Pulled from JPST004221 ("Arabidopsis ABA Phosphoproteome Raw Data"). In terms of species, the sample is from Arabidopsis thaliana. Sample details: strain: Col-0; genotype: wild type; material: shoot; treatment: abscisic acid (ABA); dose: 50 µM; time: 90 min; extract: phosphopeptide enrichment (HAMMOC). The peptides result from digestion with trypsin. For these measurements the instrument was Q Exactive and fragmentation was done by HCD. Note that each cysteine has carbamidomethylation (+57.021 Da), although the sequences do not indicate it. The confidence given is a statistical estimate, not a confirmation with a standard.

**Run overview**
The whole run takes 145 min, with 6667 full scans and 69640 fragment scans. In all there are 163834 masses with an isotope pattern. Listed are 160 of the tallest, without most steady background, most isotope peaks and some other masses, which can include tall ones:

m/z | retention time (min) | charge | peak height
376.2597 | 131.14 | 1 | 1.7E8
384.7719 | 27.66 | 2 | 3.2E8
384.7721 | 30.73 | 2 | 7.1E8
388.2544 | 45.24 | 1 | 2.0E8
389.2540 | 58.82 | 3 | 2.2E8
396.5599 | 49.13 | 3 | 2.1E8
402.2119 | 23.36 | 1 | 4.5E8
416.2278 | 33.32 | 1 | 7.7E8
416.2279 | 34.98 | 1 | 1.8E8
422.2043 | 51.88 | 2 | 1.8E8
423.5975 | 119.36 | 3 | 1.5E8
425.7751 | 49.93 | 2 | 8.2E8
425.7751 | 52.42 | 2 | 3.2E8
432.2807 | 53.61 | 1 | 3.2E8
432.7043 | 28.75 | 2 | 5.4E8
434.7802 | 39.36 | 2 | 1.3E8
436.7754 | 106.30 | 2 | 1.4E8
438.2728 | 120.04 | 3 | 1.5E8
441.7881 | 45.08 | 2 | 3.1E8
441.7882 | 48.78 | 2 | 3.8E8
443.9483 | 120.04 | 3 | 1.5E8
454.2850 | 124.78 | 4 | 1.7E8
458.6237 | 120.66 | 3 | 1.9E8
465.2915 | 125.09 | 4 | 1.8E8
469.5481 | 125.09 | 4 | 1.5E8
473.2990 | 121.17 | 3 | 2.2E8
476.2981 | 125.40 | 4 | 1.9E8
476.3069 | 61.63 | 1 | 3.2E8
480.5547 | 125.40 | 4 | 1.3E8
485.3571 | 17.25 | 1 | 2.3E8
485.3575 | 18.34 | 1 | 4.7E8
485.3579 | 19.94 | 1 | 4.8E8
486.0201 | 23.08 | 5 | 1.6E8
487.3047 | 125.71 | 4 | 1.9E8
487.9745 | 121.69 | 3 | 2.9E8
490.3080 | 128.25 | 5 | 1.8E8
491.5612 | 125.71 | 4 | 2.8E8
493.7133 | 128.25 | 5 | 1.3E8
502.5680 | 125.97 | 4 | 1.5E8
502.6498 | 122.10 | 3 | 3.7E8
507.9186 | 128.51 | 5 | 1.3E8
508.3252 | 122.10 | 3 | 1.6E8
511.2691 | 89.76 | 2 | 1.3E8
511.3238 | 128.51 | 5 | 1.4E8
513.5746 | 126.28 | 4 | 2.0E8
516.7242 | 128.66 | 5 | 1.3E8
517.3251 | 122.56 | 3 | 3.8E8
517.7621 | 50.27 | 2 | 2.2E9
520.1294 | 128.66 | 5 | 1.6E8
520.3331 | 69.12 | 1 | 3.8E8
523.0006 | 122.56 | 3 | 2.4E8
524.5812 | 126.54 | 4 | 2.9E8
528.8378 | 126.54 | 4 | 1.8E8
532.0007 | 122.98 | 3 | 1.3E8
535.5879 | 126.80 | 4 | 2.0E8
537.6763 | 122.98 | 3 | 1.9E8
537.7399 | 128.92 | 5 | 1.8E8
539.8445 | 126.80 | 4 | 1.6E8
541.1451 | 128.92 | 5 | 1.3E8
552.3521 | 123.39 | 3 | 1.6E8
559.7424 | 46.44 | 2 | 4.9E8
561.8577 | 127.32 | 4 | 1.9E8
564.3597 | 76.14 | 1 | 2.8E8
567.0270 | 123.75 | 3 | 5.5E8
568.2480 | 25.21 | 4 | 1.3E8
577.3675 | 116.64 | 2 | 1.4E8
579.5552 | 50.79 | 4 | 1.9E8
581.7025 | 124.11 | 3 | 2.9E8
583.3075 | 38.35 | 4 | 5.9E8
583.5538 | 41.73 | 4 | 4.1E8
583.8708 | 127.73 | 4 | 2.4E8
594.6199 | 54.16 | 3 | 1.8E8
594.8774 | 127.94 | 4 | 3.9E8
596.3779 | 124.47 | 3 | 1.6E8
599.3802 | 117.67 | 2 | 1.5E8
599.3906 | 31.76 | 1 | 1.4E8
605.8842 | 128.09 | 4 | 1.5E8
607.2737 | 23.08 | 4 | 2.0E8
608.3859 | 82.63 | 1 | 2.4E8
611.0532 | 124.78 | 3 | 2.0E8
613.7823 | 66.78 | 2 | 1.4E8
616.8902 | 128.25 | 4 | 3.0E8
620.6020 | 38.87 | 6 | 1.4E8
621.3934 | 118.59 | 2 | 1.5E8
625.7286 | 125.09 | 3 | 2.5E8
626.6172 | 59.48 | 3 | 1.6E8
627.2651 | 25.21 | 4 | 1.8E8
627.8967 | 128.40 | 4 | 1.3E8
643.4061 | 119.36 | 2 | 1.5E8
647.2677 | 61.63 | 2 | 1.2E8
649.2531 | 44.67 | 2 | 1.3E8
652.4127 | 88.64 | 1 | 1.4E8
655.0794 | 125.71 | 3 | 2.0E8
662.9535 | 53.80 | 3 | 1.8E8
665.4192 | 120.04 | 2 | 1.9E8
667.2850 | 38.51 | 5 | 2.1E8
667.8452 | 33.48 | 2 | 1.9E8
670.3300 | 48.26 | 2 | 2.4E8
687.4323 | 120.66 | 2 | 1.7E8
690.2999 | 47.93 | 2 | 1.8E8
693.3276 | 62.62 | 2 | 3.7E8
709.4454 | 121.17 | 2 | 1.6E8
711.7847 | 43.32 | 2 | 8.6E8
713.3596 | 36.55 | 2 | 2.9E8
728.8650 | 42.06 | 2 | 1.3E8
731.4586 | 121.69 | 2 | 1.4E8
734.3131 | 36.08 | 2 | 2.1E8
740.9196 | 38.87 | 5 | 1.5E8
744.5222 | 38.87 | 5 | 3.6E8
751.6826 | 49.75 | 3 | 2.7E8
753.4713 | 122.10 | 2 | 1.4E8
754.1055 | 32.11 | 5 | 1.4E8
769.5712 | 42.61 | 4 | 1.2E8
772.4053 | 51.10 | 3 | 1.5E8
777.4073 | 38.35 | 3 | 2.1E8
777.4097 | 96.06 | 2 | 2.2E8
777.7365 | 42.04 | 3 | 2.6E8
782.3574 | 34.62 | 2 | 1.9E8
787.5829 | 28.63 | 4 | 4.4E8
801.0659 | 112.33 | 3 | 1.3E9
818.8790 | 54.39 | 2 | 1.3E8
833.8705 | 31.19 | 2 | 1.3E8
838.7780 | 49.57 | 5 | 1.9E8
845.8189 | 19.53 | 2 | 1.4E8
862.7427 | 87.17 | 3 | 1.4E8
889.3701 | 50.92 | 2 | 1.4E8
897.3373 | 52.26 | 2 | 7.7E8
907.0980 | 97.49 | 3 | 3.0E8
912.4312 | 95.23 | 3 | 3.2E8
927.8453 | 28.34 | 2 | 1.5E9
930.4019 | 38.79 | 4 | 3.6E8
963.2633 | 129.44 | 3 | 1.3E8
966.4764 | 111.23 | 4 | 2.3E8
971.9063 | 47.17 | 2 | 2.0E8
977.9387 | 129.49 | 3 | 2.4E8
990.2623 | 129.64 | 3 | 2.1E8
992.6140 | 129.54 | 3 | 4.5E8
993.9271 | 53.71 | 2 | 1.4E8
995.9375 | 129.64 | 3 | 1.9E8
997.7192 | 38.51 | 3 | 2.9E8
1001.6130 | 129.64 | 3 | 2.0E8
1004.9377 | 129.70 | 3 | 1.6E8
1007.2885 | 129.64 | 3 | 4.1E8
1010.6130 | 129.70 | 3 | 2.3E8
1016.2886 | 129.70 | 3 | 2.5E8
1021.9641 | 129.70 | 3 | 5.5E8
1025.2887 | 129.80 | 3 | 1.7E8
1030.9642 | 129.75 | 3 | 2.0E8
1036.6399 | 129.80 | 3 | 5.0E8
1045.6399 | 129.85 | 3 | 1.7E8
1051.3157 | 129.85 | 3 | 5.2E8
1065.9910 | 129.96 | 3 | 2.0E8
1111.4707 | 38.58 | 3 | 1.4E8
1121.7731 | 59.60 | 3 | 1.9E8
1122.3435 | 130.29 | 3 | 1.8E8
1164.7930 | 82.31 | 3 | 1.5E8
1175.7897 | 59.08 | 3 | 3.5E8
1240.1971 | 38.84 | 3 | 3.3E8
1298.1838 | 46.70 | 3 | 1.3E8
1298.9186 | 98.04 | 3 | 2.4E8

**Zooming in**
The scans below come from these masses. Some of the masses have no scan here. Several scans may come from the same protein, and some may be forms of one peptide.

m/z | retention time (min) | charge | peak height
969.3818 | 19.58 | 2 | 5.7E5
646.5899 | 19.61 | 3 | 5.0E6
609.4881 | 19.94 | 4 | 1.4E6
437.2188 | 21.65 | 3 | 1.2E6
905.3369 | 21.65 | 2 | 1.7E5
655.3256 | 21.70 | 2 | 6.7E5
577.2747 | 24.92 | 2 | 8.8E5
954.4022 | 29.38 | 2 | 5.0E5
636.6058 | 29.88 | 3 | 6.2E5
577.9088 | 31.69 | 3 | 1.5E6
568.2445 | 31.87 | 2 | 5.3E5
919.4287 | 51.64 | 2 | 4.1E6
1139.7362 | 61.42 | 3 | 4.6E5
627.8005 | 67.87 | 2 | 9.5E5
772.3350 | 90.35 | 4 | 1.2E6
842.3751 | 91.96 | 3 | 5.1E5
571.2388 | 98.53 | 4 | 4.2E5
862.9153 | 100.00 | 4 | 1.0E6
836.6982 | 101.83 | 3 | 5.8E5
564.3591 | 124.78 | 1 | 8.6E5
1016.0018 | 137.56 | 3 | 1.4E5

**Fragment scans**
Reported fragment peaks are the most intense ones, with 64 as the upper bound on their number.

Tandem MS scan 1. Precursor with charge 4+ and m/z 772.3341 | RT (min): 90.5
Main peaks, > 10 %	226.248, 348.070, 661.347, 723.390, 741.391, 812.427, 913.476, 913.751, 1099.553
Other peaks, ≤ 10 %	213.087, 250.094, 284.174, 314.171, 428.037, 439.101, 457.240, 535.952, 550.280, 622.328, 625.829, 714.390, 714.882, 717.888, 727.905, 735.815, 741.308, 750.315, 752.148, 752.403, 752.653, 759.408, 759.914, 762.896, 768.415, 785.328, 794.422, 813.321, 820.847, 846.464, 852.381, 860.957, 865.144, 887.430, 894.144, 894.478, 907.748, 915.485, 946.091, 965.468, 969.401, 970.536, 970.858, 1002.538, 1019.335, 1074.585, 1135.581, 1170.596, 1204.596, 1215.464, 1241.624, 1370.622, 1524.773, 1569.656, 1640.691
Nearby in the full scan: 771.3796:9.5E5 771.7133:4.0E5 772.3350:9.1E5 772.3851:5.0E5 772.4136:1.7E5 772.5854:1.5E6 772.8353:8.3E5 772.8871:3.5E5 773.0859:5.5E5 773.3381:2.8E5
Possible sequences: unidentified

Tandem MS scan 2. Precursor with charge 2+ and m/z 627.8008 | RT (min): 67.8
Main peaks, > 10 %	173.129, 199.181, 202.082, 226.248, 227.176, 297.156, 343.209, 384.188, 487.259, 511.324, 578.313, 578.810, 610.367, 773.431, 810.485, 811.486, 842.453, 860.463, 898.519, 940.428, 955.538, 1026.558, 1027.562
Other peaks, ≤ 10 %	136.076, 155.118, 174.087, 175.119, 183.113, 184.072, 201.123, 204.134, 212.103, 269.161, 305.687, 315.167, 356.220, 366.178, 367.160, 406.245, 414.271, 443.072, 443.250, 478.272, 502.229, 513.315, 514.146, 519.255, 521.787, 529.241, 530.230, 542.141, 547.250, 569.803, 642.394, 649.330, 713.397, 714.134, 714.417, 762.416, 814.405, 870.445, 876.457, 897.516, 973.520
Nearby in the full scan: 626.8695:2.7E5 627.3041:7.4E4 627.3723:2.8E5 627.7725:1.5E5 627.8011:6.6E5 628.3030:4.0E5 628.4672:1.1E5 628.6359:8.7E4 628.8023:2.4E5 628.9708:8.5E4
Possible sequences:
1. NSLS[Phospho]YPGLPAR	0.99
Assignments: y1 = 175.119; y3 = 343.209; y5 = 513.315; y6 = 610.367; y6++ = 305.687; y7 = 773.431; y8 = 940.428; b2 = 202.082; b3 = 315.167; y8-H3PO4 = 842.453; y9-H3PO4 = 955.538; y9-H3PO4++ = 478.272; y10-H3PO4++ = 521.787; b2-H2O = 184.072; b3-H2O = 297.156; b4-H3PO4 = 384.188; b5-H3PO4 = 547.250; b8-H3PO4 = 814.405; a2 = 174.087; prec-H3PO4++ = 578.810; int(SL-CO) = 173.129; int(SL-H2O) = 183.113; int(SL) = 201.123; imm(Y) = 136.076
Probable co-eluting peptide: LIESPAPGIISR [z=2] - b2 = 227.176; b3 = 356.220; b4 = 443.250; y6 = 642.394; y8 = 810.485; y9 = 897.516; y10 = 1026.558

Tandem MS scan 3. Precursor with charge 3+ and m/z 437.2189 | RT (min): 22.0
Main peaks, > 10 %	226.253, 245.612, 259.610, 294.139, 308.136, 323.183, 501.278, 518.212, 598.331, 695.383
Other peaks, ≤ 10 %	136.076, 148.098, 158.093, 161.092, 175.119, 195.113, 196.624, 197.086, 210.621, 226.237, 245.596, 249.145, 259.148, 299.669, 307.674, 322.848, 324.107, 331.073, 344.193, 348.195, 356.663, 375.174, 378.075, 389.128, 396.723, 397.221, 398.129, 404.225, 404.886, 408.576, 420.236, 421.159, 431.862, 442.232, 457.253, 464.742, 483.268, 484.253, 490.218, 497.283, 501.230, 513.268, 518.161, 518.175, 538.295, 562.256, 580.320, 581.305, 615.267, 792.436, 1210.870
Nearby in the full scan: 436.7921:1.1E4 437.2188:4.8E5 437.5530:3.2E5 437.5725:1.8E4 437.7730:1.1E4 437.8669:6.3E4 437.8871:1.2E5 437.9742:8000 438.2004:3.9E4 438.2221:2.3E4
Possible sequences:
1. RS[Phospho]PPPPPPTQR	0.99
Assignments: y1 = 175.119; y3 = 404.225; y4 = 501.278; y5 = 598.331; y5++ = 299.669; y6 = 695.383; y6++ = 348.195; y7 = 792.436; y7++ = 396.723; b2 = 324.107; b3 = 421.159; b4 = 518.212; b4++ = 259.610; b5 = 615.267; b5++ = 308.136; b6++ = 356.663; y1-NH3 = 158.093; y4-H2O = 483.268; y4-NH3 = 484.253; y5-H2O = 580.320; y5-NH3 = 581.305; b3-H3PO4 = 323.183; b4-H3PO4 = 420.236; b4-H3PO4++ = 210.621; b5-H3PO4++ = 259.148; b6-H3PO4++ = 307.674; a4 = 490.218; int(PP) = 195.113

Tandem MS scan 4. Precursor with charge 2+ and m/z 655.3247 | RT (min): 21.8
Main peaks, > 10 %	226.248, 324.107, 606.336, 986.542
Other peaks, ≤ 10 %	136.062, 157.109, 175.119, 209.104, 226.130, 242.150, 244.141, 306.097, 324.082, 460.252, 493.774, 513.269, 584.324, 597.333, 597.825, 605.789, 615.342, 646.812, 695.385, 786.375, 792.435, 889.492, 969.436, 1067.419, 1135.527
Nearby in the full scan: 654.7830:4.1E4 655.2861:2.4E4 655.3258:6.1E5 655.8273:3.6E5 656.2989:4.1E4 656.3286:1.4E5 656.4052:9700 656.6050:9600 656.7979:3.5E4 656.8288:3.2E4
The same neutral mass as scan 3, at another charge and at about the same time. Shared peaks include that scan's b2, y1, y6 and y7.
Possible sequences:
1. RS[Phospho]PPPPPPTQR	0.99
Assignments: y1 = 175.119; y6 = 695.385; y7 = 792.435; y8 = 889.492; y9 = 986.542; y9++ = 493.774; b2 = 324.107; b10 = 1135.527; y1-H2O = 157.109; b2-H3PO4 = 226.130; b2-H2O = 306.097; prec-H3PO4++ = 606.336; prec-NH3++ = 646.812

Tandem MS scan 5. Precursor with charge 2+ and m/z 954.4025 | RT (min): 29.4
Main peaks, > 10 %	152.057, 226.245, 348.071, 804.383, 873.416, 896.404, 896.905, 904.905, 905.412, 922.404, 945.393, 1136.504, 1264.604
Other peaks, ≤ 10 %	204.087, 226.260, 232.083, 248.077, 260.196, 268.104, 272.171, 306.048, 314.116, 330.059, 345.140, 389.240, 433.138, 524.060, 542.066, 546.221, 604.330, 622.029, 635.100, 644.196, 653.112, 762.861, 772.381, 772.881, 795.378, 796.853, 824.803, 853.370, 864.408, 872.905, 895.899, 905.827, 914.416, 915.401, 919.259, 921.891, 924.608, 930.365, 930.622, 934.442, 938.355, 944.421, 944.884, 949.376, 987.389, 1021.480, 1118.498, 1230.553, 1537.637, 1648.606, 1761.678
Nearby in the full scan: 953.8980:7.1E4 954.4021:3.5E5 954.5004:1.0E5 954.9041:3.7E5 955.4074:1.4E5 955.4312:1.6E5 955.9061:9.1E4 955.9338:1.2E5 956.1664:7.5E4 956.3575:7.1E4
Possible sequences:
1. SDT[Phospho]M[Oxidation]IKDSSNESQEIK	0.95
Assignments: y2 = 260.196; y3 = 389.240; y5 = 604.330; y8 = 934.442; y9 = 1021.480; y10 = 1136.504; y11 = 1264.604; y13++ = 762.861; y14++ = 853.370; b5 = 644.196; b14 = 1648.606; b14++ = 824.803; b15 = 1761.678; y10-H2O = 1118.498; y14-H3PO4++ = 804.383; b4-H3PO4 = 433.138; b5-H3PO4 = 546.221; prec-H3PO4++ = 905.412; prec-CH4SO++ = 922.404; prec-H2O++ = 945.393; int(ESQ) = 345.140

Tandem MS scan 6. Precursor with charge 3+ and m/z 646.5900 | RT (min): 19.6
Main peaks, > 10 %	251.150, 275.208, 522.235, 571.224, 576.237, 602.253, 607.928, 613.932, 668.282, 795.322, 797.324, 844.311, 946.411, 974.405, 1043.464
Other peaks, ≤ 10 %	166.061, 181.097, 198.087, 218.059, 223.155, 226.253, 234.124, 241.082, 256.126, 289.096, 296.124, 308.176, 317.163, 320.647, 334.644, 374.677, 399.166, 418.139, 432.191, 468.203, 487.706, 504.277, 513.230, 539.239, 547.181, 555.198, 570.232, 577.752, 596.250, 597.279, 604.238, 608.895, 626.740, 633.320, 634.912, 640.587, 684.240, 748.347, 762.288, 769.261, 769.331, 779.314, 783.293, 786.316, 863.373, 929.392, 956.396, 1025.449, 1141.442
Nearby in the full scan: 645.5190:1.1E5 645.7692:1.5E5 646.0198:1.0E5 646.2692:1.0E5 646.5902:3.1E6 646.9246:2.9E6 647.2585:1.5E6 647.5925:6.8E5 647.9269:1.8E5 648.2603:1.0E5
Possible sequences:
1. LHGCAEEPT[Phospho]DDEGGDKK	0.99
Assignments: y2 = 275.208; y5 = 504.277; y6 = 633.320; y6++ = 317.163; y7 = 748.347; y7++ = 374.677; y8 = 863.373; y8++ = 432.191; y10 = 1141.442; y10++ = 571.224; y15++ = 844.311; y16+++ = 608.895; b2 = 251.150; b3 = 308.176; b4 = 468.203; b5 = 539.239; b6 = 668.282; b6++ = 334.644; b7 = 797.324; b7++ = 399.166; y9-H3PO4 = 946.411; y10-H3PO4 = 1043.464; y10-H3PO4++ = 522.235; y11-H2O++ = 626.740; y15-H3PO4++ = 795.322; b7-H2O = 779.314; b11-H3PO4++ = 604.238; b15-H3PO4++ = 783.293; a2 = 223.155; a7 = 769.331; prec-H3PO4+++ = 613.932; prec-H2O+++ = 640.587; int(GC) = 218.059; int(GCA) = 289.096; int(GCAE) = 418.139

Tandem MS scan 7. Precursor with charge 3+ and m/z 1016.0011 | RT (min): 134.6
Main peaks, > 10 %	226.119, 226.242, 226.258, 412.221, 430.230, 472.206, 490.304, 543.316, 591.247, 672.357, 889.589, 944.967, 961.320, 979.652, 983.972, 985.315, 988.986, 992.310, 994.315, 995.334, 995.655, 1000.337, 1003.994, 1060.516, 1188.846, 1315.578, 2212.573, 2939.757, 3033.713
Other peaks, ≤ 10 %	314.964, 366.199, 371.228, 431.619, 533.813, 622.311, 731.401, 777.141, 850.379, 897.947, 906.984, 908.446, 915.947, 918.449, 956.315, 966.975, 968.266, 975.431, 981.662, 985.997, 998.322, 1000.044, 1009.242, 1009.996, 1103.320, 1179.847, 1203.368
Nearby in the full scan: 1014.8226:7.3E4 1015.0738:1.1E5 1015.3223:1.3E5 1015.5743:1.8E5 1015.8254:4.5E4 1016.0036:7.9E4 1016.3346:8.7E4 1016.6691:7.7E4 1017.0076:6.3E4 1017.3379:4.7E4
Possible sequences: no confident match

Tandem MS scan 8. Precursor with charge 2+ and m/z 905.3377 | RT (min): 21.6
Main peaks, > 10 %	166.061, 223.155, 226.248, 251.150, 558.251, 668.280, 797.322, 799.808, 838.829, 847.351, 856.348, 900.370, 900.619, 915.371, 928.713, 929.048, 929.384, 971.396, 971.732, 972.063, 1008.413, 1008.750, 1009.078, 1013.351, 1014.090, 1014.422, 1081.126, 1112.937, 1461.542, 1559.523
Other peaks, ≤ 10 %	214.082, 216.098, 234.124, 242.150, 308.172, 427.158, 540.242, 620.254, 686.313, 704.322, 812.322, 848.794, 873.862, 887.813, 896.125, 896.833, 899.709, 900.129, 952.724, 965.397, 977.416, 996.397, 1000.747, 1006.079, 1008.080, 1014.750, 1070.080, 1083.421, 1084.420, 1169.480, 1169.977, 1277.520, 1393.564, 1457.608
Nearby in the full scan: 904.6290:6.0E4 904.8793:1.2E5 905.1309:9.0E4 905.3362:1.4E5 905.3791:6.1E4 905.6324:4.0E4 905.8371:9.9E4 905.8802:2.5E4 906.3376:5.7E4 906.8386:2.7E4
Relative to scan 6, the neutral mass is about 128.09 Da lighter. Shared peaks include scan 6's b2, b3, b6 and b7. Moved by the same mass: scan 6's y7 to 620.254 (y6 here), y10 to 1013.351 (y9 here).
Possible sequences:
1. LHGCAEEPT[Phospho]DDEGGDK	0.90
Assignments: y6 = 620.254; y9 = 1013.351; y14 = 1559.523; y15++ = 848.794; b2 = 251.150; b3 = 308.172; b6 = 668.280; b7 = 797.322; y9-H3PO4 = 915.371; y14-H3PO4 = 1461.542; y15-H3PO4++ = 799.808; b9-H3PO4 = 977.416; a2 = 223.155; prec-H3PO4++ = 856.348

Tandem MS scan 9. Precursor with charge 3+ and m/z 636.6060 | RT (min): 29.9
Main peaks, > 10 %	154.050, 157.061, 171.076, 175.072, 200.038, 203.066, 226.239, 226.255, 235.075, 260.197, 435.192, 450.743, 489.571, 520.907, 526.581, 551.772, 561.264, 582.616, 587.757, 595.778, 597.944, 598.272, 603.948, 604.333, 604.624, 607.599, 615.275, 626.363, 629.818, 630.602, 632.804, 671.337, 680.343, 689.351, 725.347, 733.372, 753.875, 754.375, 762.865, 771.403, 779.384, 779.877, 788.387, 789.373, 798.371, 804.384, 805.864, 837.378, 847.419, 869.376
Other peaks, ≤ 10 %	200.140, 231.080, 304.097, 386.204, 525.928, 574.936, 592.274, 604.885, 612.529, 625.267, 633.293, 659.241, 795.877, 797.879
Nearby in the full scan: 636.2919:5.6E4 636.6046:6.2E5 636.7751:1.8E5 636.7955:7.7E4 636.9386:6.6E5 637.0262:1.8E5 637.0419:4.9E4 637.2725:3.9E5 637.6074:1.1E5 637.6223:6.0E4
Same neutral mass as scan 5, at another charge and at about the same time. The peaks in common include scan 5's y2, y5 and y13++.
Possible sequences:
1. SDT[Phospho]M[Oxidation]IKDSSNESQEIK	0.75
2. SDTM[Oxidation]IKDS[Phospho]SNESQEIK	0.10
3. S[Phospho]DTM[Oxidation]IKDSSNESQEIK	0.05
Same sequence; the site is what is uncertain.
Assignments, assuming the first: y2 = 260.197; y5 = 604.333; y6 = 733.372; y7 = 847.419; y11++ = 632.804; y12++ = 689.351; y13++ = 762.865; b2 = 203.066; y12-H2O++ = 680.343; y14-H3PO4++ = 804.384; a2 = 175.072; prec-H3PO4+++ = 603.948; prec-H2O+++ = 630.602

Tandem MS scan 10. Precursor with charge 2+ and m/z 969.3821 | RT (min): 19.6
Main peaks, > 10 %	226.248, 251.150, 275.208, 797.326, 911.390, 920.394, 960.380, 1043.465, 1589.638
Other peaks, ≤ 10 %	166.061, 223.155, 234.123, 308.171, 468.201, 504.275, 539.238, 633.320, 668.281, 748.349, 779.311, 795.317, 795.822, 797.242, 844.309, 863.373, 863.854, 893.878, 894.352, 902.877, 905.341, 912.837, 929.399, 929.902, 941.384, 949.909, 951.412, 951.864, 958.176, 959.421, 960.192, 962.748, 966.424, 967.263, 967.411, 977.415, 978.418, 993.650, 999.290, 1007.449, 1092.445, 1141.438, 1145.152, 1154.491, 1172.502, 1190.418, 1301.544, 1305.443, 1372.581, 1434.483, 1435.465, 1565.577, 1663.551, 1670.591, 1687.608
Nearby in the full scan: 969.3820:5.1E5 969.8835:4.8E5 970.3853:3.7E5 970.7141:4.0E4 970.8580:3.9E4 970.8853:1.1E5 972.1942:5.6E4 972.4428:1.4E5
The same neutral mass as scan 6, in a different charge state and at about the same time. The peaks in common include scan 6's b7, y2, y5, y6, y7, y8, y10 and y15++.
Possible sequences:
1. LHGCAEEPT[Phospho]DDEGGDKK	0.99
Assignments: y2 = 275.208; y5 = 504.275; y6 = 633.320; y7 = 748.349; y8 = 863.373; y10 = 1141.438; y15 = 1687.608; y15++ = 844.309; y16++ = 912.837; b2 = 251.150; b3 = 308.171; b4 = 468.201; b5 = 539.238; b6 = 668.281; b7 = 797.326; b10 = 1190.418; b11 = 1305.443; b12 = 1434.483; b15 = 1663.551; y10-H3PO4 = 1043.465; y11-H3PO4 = 1172.502; y12-H3PO4 = 1301.544; y13-H3PO4 = 1372.581; y15-H3PO4 = 1589.638; y15-NH3 = 1670.591; y15-H3PO4++ = 795.317; y16-H3PO4++ = 863.854; b7-H2O = 779.311; b9-H3PO4 = 977.415; b10-H3PO4 = 1092.445; b15-H3PO4 = 1565.577; a2 = 223.155; prec-H3PO4++ = 920.394; prec-H2O++ = 960.380; y15-H3PO4++ isotope = 795.822; b9-H3PO4 isotope = 978.418

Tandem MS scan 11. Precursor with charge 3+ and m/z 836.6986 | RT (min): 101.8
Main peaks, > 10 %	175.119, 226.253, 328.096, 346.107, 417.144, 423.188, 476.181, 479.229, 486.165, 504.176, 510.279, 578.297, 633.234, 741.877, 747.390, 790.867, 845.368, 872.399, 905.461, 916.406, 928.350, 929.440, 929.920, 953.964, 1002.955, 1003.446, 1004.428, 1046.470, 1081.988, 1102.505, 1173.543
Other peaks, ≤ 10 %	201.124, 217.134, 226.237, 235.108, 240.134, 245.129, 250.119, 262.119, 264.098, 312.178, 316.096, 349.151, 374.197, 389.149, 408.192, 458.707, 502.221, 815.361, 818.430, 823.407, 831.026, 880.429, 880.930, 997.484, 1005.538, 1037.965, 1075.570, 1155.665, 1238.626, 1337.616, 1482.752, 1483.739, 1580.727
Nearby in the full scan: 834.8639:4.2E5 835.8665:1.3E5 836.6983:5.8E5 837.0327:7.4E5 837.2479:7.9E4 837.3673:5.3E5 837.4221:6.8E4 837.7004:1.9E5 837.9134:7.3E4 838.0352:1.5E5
Possible sequences:
1. [Gln->pyro-Glu]-QSM[Oxidation]ASFNYPFYAVSAPAS[Phospho]PTHR	0.99
Assignments: y1 = 175.119; y2 = 312.178; y4 = 510.279; y7 = 845.368; y7++ = 423.188; y8 = 916.406; y8++ = 458.707; y9 = 1003.446; y9++ = 502.221; y10 = 1102.505; y11 = 1173.543; y14 = 1580.727; y14++ = 790.867; y15++ = 872.399; y17++ = 1002.955; y18++ = 1046.470; y19++ = 1081.988; b3 = 346.107; b4 = 417.144; b5 = 504.176; b8 = 928.350; y7-H3PO4 = 747.390; y7-H3PO4++ = 374.197; y8-H3PO4 = 818.430; y9-H3PO4 = 905.461; y11-H3PO4 = 1075.570; y12-H3PO4 = 1238.626; y14-H3PO4 = 1482.752; y14-H3PO4++ = 741.877; y15-H3PO4++ = 823.407; y16-H3PO4++ = 880.429; y17-H3PO4++ = 953.964; y18-H3PO4++ = 997.484; y18-NH3++ = 1037.965; b3-H2O = 328.096; b5-H2O = 486.165; b6-H2O = 633.234; a4 = 389.149; a5 = 476.181; prec-CH4SO+++ = 815.361; prec-NH3+++ = 831.026; int(PF-CO) = 217.134; int(SF) = 235.108; int(APA) = 240.134; int(PF) = 245.129; int(FN) = 262.119; int(SFN) = 349.151; int(YPF) = 408.192; int(PFYA) = 479.229; int(PFYAV) = 578.297; y16-H3PO4++ isotope = 880.930

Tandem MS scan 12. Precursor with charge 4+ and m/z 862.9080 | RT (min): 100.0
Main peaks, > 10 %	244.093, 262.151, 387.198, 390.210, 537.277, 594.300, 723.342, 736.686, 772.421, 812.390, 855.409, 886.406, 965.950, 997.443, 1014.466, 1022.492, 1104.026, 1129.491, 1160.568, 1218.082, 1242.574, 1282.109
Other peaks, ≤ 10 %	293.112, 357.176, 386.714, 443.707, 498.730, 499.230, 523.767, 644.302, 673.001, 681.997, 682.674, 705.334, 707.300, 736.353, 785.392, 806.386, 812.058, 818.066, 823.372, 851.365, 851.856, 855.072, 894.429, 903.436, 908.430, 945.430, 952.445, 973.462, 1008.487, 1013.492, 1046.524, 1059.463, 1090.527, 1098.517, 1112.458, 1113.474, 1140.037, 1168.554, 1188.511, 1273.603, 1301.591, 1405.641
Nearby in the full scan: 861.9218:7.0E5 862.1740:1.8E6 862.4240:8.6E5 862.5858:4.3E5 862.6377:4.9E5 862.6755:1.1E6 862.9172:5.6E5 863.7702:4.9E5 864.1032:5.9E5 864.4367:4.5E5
Possible sequences:
1. VGSSETSLQTYHFHIQDIYLDQYEGFQSR	0.90
Assignments: y2 = 262.151; y3 = 390.210; y4 = 537.277; y5 = 594.300; y6 = 723.342; y7 = 886.406; y7++ = 443.707; y8 = 1014.466; y9 = 1129.491; y10 = 1242.574; y11 = 1405.641; b16++ = 908.430; b17++ = 965.950; b17+++ = 644.302; b18++ = 1022.492; b18+++ = 681.997; b19++ = 1104.026; b19+++ = 736.353; b20++ = 1160.568; b21++ = 1218.082; b21+++ = 812.390; b22++ = 1282.109; b22+++ = 855.072; b24+++ = 952.445; y6-H2O = 705.334; y8-NH3 = 997.443; y8-H2O++ = 498.730; y9-NH3 = 1112.458; y18-NH3++ = 1140.037; b18-H2O++ = 1013.492; b22-NH3++ = 1273.603; int(QD) = 244.093; int(YE) = 293.112; int(IQD) = 357.176; y8-H2O++ isotope = 499.230; b19+++ isotope = 736.686; b22+++ isotope = 855.409

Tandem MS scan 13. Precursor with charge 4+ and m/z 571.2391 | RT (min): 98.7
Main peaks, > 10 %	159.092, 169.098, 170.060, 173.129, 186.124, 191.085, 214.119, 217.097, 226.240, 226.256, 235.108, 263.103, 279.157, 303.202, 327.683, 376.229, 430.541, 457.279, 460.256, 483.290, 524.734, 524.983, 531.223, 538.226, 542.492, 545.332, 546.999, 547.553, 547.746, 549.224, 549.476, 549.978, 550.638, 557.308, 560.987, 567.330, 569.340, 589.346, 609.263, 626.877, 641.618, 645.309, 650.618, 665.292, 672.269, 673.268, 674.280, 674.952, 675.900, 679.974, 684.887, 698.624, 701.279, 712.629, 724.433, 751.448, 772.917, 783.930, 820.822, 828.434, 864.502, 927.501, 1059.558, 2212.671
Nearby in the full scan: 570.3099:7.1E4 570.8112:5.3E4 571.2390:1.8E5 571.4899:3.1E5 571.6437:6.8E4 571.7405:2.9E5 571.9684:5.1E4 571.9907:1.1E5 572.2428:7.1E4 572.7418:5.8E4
Possible sequences: unassigned

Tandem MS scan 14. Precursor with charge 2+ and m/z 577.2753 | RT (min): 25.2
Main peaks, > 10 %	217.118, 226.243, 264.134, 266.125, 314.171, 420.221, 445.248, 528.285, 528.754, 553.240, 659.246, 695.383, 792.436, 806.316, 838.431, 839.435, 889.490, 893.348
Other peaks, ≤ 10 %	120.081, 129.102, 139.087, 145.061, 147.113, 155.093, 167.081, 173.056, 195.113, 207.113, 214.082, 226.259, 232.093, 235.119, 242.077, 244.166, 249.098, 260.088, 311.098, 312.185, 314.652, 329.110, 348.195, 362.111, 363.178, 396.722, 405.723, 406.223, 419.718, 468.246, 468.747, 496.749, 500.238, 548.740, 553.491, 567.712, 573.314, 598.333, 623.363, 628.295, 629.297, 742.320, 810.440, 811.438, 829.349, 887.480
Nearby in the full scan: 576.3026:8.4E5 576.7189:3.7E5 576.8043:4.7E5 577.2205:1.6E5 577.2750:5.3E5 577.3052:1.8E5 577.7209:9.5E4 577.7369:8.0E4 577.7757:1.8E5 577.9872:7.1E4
Relative to scan 4, the neutral mass is about 156.10 Da lighter. The peaks in common include scan 4's y6, y7 and y8.
Possible sequences:
1. S[Phospho]PPPPPPTQR	0.90
Assignments: y5 = 598.333; y6 = 695.383; y6++ = 348.195; y7 = 792.436; y7++ = 396.722; y8 = 889.490; y8++ = 445.248; b3 = 362.111; b2-H3PO4 = 167.081; b3-H3PO4 = 264.134; prec-H3PO4++ = 528.285; int(PP) = 195.113

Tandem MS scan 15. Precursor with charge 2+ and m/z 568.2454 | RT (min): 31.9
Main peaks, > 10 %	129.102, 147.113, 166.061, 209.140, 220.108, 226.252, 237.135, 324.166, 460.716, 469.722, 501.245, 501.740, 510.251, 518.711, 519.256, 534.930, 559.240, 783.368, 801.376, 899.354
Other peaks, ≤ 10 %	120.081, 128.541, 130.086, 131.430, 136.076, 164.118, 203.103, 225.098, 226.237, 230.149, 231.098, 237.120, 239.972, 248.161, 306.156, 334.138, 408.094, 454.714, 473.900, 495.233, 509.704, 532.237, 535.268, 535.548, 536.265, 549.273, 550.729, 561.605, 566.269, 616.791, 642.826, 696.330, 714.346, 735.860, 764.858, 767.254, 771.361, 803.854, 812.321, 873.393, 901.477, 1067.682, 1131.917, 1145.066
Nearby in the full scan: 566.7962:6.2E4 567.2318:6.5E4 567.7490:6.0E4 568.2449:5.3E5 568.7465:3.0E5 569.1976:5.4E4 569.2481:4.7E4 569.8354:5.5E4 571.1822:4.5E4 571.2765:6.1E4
Possible sequences:
1. VHSFS[Phospho]SYTK	0.55
2. VHSFSS[Phospho]YTK	0.45
Same sequence; the site is what is uncertain.
Assignments, assuming the first: y1 = 147.113; y2 = 248.161; y6 = 812.321; y7 = 899.354; y8++ = 518.711; b2 = 237.135; b3 = 324.166; y1-H2O = 129.102; y1-NH3 = 130.086; y2-H2O = 230.149; y6-H3PO4 = 714.346; y7-H3PO4 = 801.376; y8-H3PO4++ = 469.722; y8-H2O++ = 509.704; b3-H2O = 306.156; a2 = 209.140; prec-H3PO4++ = 519.256; prec-H2O++ = 559.240; int(HS) = 225.098; imm(F) = 120.081; imm(Y) = 136.076

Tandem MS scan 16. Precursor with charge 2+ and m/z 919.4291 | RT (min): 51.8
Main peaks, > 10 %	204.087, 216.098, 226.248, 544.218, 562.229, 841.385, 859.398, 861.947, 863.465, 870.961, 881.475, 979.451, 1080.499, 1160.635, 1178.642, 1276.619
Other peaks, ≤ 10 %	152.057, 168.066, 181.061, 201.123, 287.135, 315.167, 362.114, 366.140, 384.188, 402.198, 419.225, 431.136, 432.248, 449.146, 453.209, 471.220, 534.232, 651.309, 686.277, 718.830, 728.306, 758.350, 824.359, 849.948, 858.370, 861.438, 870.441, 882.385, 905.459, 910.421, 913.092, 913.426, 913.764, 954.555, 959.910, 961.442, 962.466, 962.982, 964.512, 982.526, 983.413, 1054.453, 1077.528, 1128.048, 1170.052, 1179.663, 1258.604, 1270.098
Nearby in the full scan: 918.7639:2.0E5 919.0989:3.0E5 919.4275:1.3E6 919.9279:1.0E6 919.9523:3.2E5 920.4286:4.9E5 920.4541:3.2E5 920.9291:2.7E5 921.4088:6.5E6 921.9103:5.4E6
Possible sequences:
1. ISNSCPVTPPVSS[Phospho]PTSK	0.65
2. ISNSCPVTPPVS[Phospho]SPTSK	0.25
3. ISNSCPVTPPVSSPTS[Phospho]K	0.05
Same sequence; the site is what is uncertain.
Assignments, assuming the first: y4 = 432.248; y6 = 686.277; y9 = 979.451; y10 = 1080.499; y12 = 1276.619; y13++ = 718.830; b2 = 201.123; b3 = 315.167; b4 = 402.198; b5 = 562.229; b7 = 758.350; b8 = 859.398; y9-H3PO4 = 881.475; y9-H2O = 961.442; y10-H3PO4 = 982.526; y12-H3PO4 = 1178.642; y12-H2O = 1258.604; b4-H2O = 384.188; b5-H2O = 544.218; b8-H2O = 841.385; a5 = 534.232; prec-H3PO4++ = 870.441; prec-H2O++ = 910.421; int(NSC) = 362.114; int(SNSC) = 449.146

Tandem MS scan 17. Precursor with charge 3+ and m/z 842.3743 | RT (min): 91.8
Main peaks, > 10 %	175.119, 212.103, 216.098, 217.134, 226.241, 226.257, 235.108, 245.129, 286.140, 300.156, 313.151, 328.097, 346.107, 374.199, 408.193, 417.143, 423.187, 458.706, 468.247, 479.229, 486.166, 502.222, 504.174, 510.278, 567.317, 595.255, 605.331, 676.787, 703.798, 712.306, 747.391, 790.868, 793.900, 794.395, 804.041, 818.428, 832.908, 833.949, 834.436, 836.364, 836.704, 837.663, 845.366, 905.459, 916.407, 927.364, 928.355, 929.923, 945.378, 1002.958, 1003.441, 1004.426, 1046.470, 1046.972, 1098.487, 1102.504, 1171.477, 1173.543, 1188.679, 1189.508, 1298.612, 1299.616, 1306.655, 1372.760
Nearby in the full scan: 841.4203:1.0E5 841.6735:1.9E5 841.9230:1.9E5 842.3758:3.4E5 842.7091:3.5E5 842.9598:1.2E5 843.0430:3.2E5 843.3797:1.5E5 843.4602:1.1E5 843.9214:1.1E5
Against scan 11, the neutral mass is about 17.03 Da heavier. Shared peaks include scan 11's y8++, y9, y9++, y10, y11, y14++, y17++ and y18++. Shifted by that mass: scan 11's b8 to 945.378.
Possible sequences:
1. QSM[Oxidation]ASFNYPFYAVSAPAS[Phospho]PTHR	0.99
Assignments: y1 = 175.119; y4 = 510.278; y7 = 845.366; y7++ = 423.187; y8 = 916.407; y8++ = 458.706; y9 = 1003.441; y9++ = 502.222; y10 = 1102.504; y11 = 1173.543; y14++ = 790.868; y17++ = 1002.958; y18++ = 1046.470; b2 = 216.098; b8 = 945.378; b10 = 1189.508; y7-H3PO4 = 747.391; y7-H3PO4++ = 374.199; y8-H3PO4 = 818.428; y9-H3PO4 = 905.459; b3-NH3 = 346.107; b4-NH3 = 417.143; b5-NH3 = 504.174; b8-H2O = 927.364; b8-NH3 = 928.355; prec-H2O+++ = 836.364; int(PF-CO) = 217.134; int(SF) = 235.108; int(PF) = 245.129; int(YPF) = 408.193; int(PFYA) = 479.229; prec-H2O+++ isotope = 836.704; y18++ isotope = 1046.972

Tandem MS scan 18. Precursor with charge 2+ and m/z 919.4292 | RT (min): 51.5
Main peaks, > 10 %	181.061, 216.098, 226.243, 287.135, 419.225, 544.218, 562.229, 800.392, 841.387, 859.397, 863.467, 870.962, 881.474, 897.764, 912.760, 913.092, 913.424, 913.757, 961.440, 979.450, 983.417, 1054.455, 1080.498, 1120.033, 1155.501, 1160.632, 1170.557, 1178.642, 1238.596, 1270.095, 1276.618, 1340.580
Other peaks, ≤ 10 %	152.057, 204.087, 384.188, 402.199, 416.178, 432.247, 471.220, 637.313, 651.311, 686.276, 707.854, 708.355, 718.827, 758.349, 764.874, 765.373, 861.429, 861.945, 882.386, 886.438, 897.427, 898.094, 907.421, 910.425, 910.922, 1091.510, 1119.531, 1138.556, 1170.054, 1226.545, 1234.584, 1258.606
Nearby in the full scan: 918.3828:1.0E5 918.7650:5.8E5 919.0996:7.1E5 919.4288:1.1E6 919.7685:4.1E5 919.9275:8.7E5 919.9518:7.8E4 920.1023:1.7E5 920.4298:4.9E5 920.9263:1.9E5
Possible sequences:
1. ISNSCPVTPPVSS[Phospho]PTSK	0.55
2. ISNSCPVTPPVS[Phospho]SPTSK	0.25
3. ISNSCPVTPPVSSPTS[Phospho]K	0.05
Same sequence; the site is what is uncertain.
Assignments, assuming the first: y4 = 432.247; y6 = 686.276; y9 = 979.450; y10 = 1080.498; y12 = 1276.618; y13++ = 718.827; b4 = 402.199; b5 = 562.229; b7 = 758.349; b8 = 859.397; y9-H3PO4 = 881.474; y9-H2O = 961.440; y12-H3PO4 = 1178.642; y12-H2O = 1258.606; b4-H2O = 384.188; b5-H2O = 544.218; b8-H2O = 841.387; prec-H2O++ = 910.425; prec-H2O++ isotope = 910.922
Probable co-eluting peptide: SQAETGEIKGHYLNATAGTCEEM[Oxidation]IK [z=3] - b2 = 216.098; b3 = 287.135; b4 = 416.178; y8 = 983.417; y9 = 1054.455; b11 = 1138.556; y10 = 1155.501; y11 = 1226.545; y12 = 1340.580

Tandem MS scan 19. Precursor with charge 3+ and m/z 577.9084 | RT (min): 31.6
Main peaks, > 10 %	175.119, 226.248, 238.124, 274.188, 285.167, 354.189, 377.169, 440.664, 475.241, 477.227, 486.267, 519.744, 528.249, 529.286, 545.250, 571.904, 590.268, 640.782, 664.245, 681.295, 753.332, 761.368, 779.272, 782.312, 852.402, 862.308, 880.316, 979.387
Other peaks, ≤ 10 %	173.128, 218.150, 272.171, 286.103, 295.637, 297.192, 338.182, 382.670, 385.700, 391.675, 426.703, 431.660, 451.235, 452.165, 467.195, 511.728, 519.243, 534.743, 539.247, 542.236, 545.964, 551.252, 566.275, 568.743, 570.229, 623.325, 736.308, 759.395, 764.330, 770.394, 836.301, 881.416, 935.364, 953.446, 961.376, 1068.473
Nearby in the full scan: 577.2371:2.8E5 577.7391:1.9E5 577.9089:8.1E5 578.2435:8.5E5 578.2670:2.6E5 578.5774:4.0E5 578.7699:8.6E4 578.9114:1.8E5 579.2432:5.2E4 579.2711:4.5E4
Possible sequences:
1. RQS[Phospho]PDDTVYDHYR	0.99
Assignments: y1 = 175.119; y2 = 338.182; y3 = 475.241; y3++ = 238.124; y4 = 590.268; y4++ = 295.637; y5 = 753.332; y5++ = 377.169; y6 = 852.402; y6++ = 426.703; y7 = 953.446; y7++ = 477.227; y8 = 1068.473; y8++ = 534.743; y10++ = 640.782; b2 = 285.167; b3 = 452.165; b5 = 664.245; b6 = 779.272; b7 = 880.316; b7++ = 440.664; b8 = 979.387; y5-NH3 = 736.308; b3-H3PO4 = 354.189; b6-H3PO4 = 681.295; b7-H2O = 862.308; b7-H3PO4++ = 391.675; b7-H2O++ = 431.660; b8-H3PO4 = 881.416; b8-H2O = 961.376; prec-H3PO4+++ = 545.250; prec-H2O+++ = 571.904

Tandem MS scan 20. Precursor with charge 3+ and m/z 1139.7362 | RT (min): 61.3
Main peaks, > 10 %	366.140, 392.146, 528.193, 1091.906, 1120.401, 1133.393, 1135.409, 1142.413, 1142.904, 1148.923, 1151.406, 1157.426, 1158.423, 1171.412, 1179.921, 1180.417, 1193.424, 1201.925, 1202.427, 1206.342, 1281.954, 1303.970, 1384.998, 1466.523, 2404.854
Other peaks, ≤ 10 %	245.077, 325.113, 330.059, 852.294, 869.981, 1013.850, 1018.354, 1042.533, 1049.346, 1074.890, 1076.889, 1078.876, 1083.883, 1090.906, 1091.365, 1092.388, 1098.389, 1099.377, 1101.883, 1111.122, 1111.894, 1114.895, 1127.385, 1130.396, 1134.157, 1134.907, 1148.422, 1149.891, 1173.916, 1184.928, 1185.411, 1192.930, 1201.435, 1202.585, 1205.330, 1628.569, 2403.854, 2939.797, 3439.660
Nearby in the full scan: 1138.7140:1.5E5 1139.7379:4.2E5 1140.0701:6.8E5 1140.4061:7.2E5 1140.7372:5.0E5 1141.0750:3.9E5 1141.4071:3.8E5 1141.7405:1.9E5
Possible sequences: unidentified

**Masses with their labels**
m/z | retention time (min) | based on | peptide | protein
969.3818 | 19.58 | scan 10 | LHGCAEEPT[Phospho]DDEGGDKK | F24K9.12
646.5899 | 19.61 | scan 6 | LHGCAEEPT[Phospho]DDEGGDKK | F24K9.12
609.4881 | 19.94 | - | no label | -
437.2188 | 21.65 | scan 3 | RS[Phospho]PPPPPPTQR | Uncharacterized protein (A0A654G3Z0)
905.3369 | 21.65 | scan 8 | LHGCAEEPT[Phospho]DDEGGDK | F24K9.12
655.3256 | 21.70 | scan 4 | RS[Phospho]PPPPPPTQR | Uncharacterized protein (A0A654G3Z0)
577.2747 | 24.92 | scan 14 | S[Phospho]PPPPPPTQR | Uncharacterized protein (A0A654G3Z0)
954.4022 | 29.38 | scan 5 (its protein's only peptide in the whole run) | SDT[Phospho]M[Oxidation]IKDSSNESQEIK | PLP1 (rests on one peptide)
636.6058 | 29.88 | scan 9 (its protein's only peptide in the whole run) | SDT[Phospho]M[Oxidation]IKDSSNESQEIK (site uncertain) | PLP1 (rests on one peptide)
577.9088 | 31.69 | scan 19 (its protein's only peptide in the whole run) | RQS[Phospho]PDDTVYDHYR | GIR1-like zinc ribbon domain-containing protein (A0A654EQA5) (rests on one peptide)
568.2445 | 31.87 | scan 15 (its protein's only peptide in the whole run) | VHSFS[Phospho]SYTK (site uncertain) | SHL (rests on one peptide)
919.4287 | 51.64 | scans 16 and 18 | ISNSCPVTPPVSS[Phospho]PTSK (site uncertain) | BZR1
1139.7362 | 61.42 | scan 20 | no label | -
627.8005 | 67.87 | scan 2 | NSLS[Phospho]YPGLPAR | Uncharacterized protein (A0A654G3Z0)
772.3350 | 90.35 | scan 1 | no label | -
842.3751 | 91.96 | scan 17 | QSM[Oxidation]ASFNYPFYAVSAPAS[Phospho]PTHR | BZR1
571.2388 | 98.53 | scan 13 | no label | -
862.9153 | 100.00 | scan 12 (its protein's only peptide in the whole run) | VGSSETSLQTYHFHIQDIYLDQYEGFQSR | MMT1 (rests on one peptide)
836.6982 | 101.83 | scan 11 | [Gln->pyro-Glu]-QSM[Oxidation]ASFNYPFYAVSAPAS[Phospho]PTHR | BZR1
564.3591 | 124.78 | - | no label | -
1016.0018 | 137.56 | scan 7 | no label | -

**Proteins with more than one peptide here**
- Scans 2, 3, 4 and 14: 3 peptides of Uncharacterized protein (At5g24460, A0A654G3Z0). These scans cover residues 77-87 and 229-239 of its 300 residues.
- Scans 6, 8 and 10: 2 peptides of Putative cell division related protein; 50012-47994 (F24K9.12, Q9CAY2). These scans cover residues 78-94 of its 663 residues.
- Scans 11, 16, 17 and 18: 2 peptides of Protein BRASSINAZOLE-RESISTANT 1 (BZR1, Q8S307). These scans cover residues 170-186 and 207-228 of its 336 residues.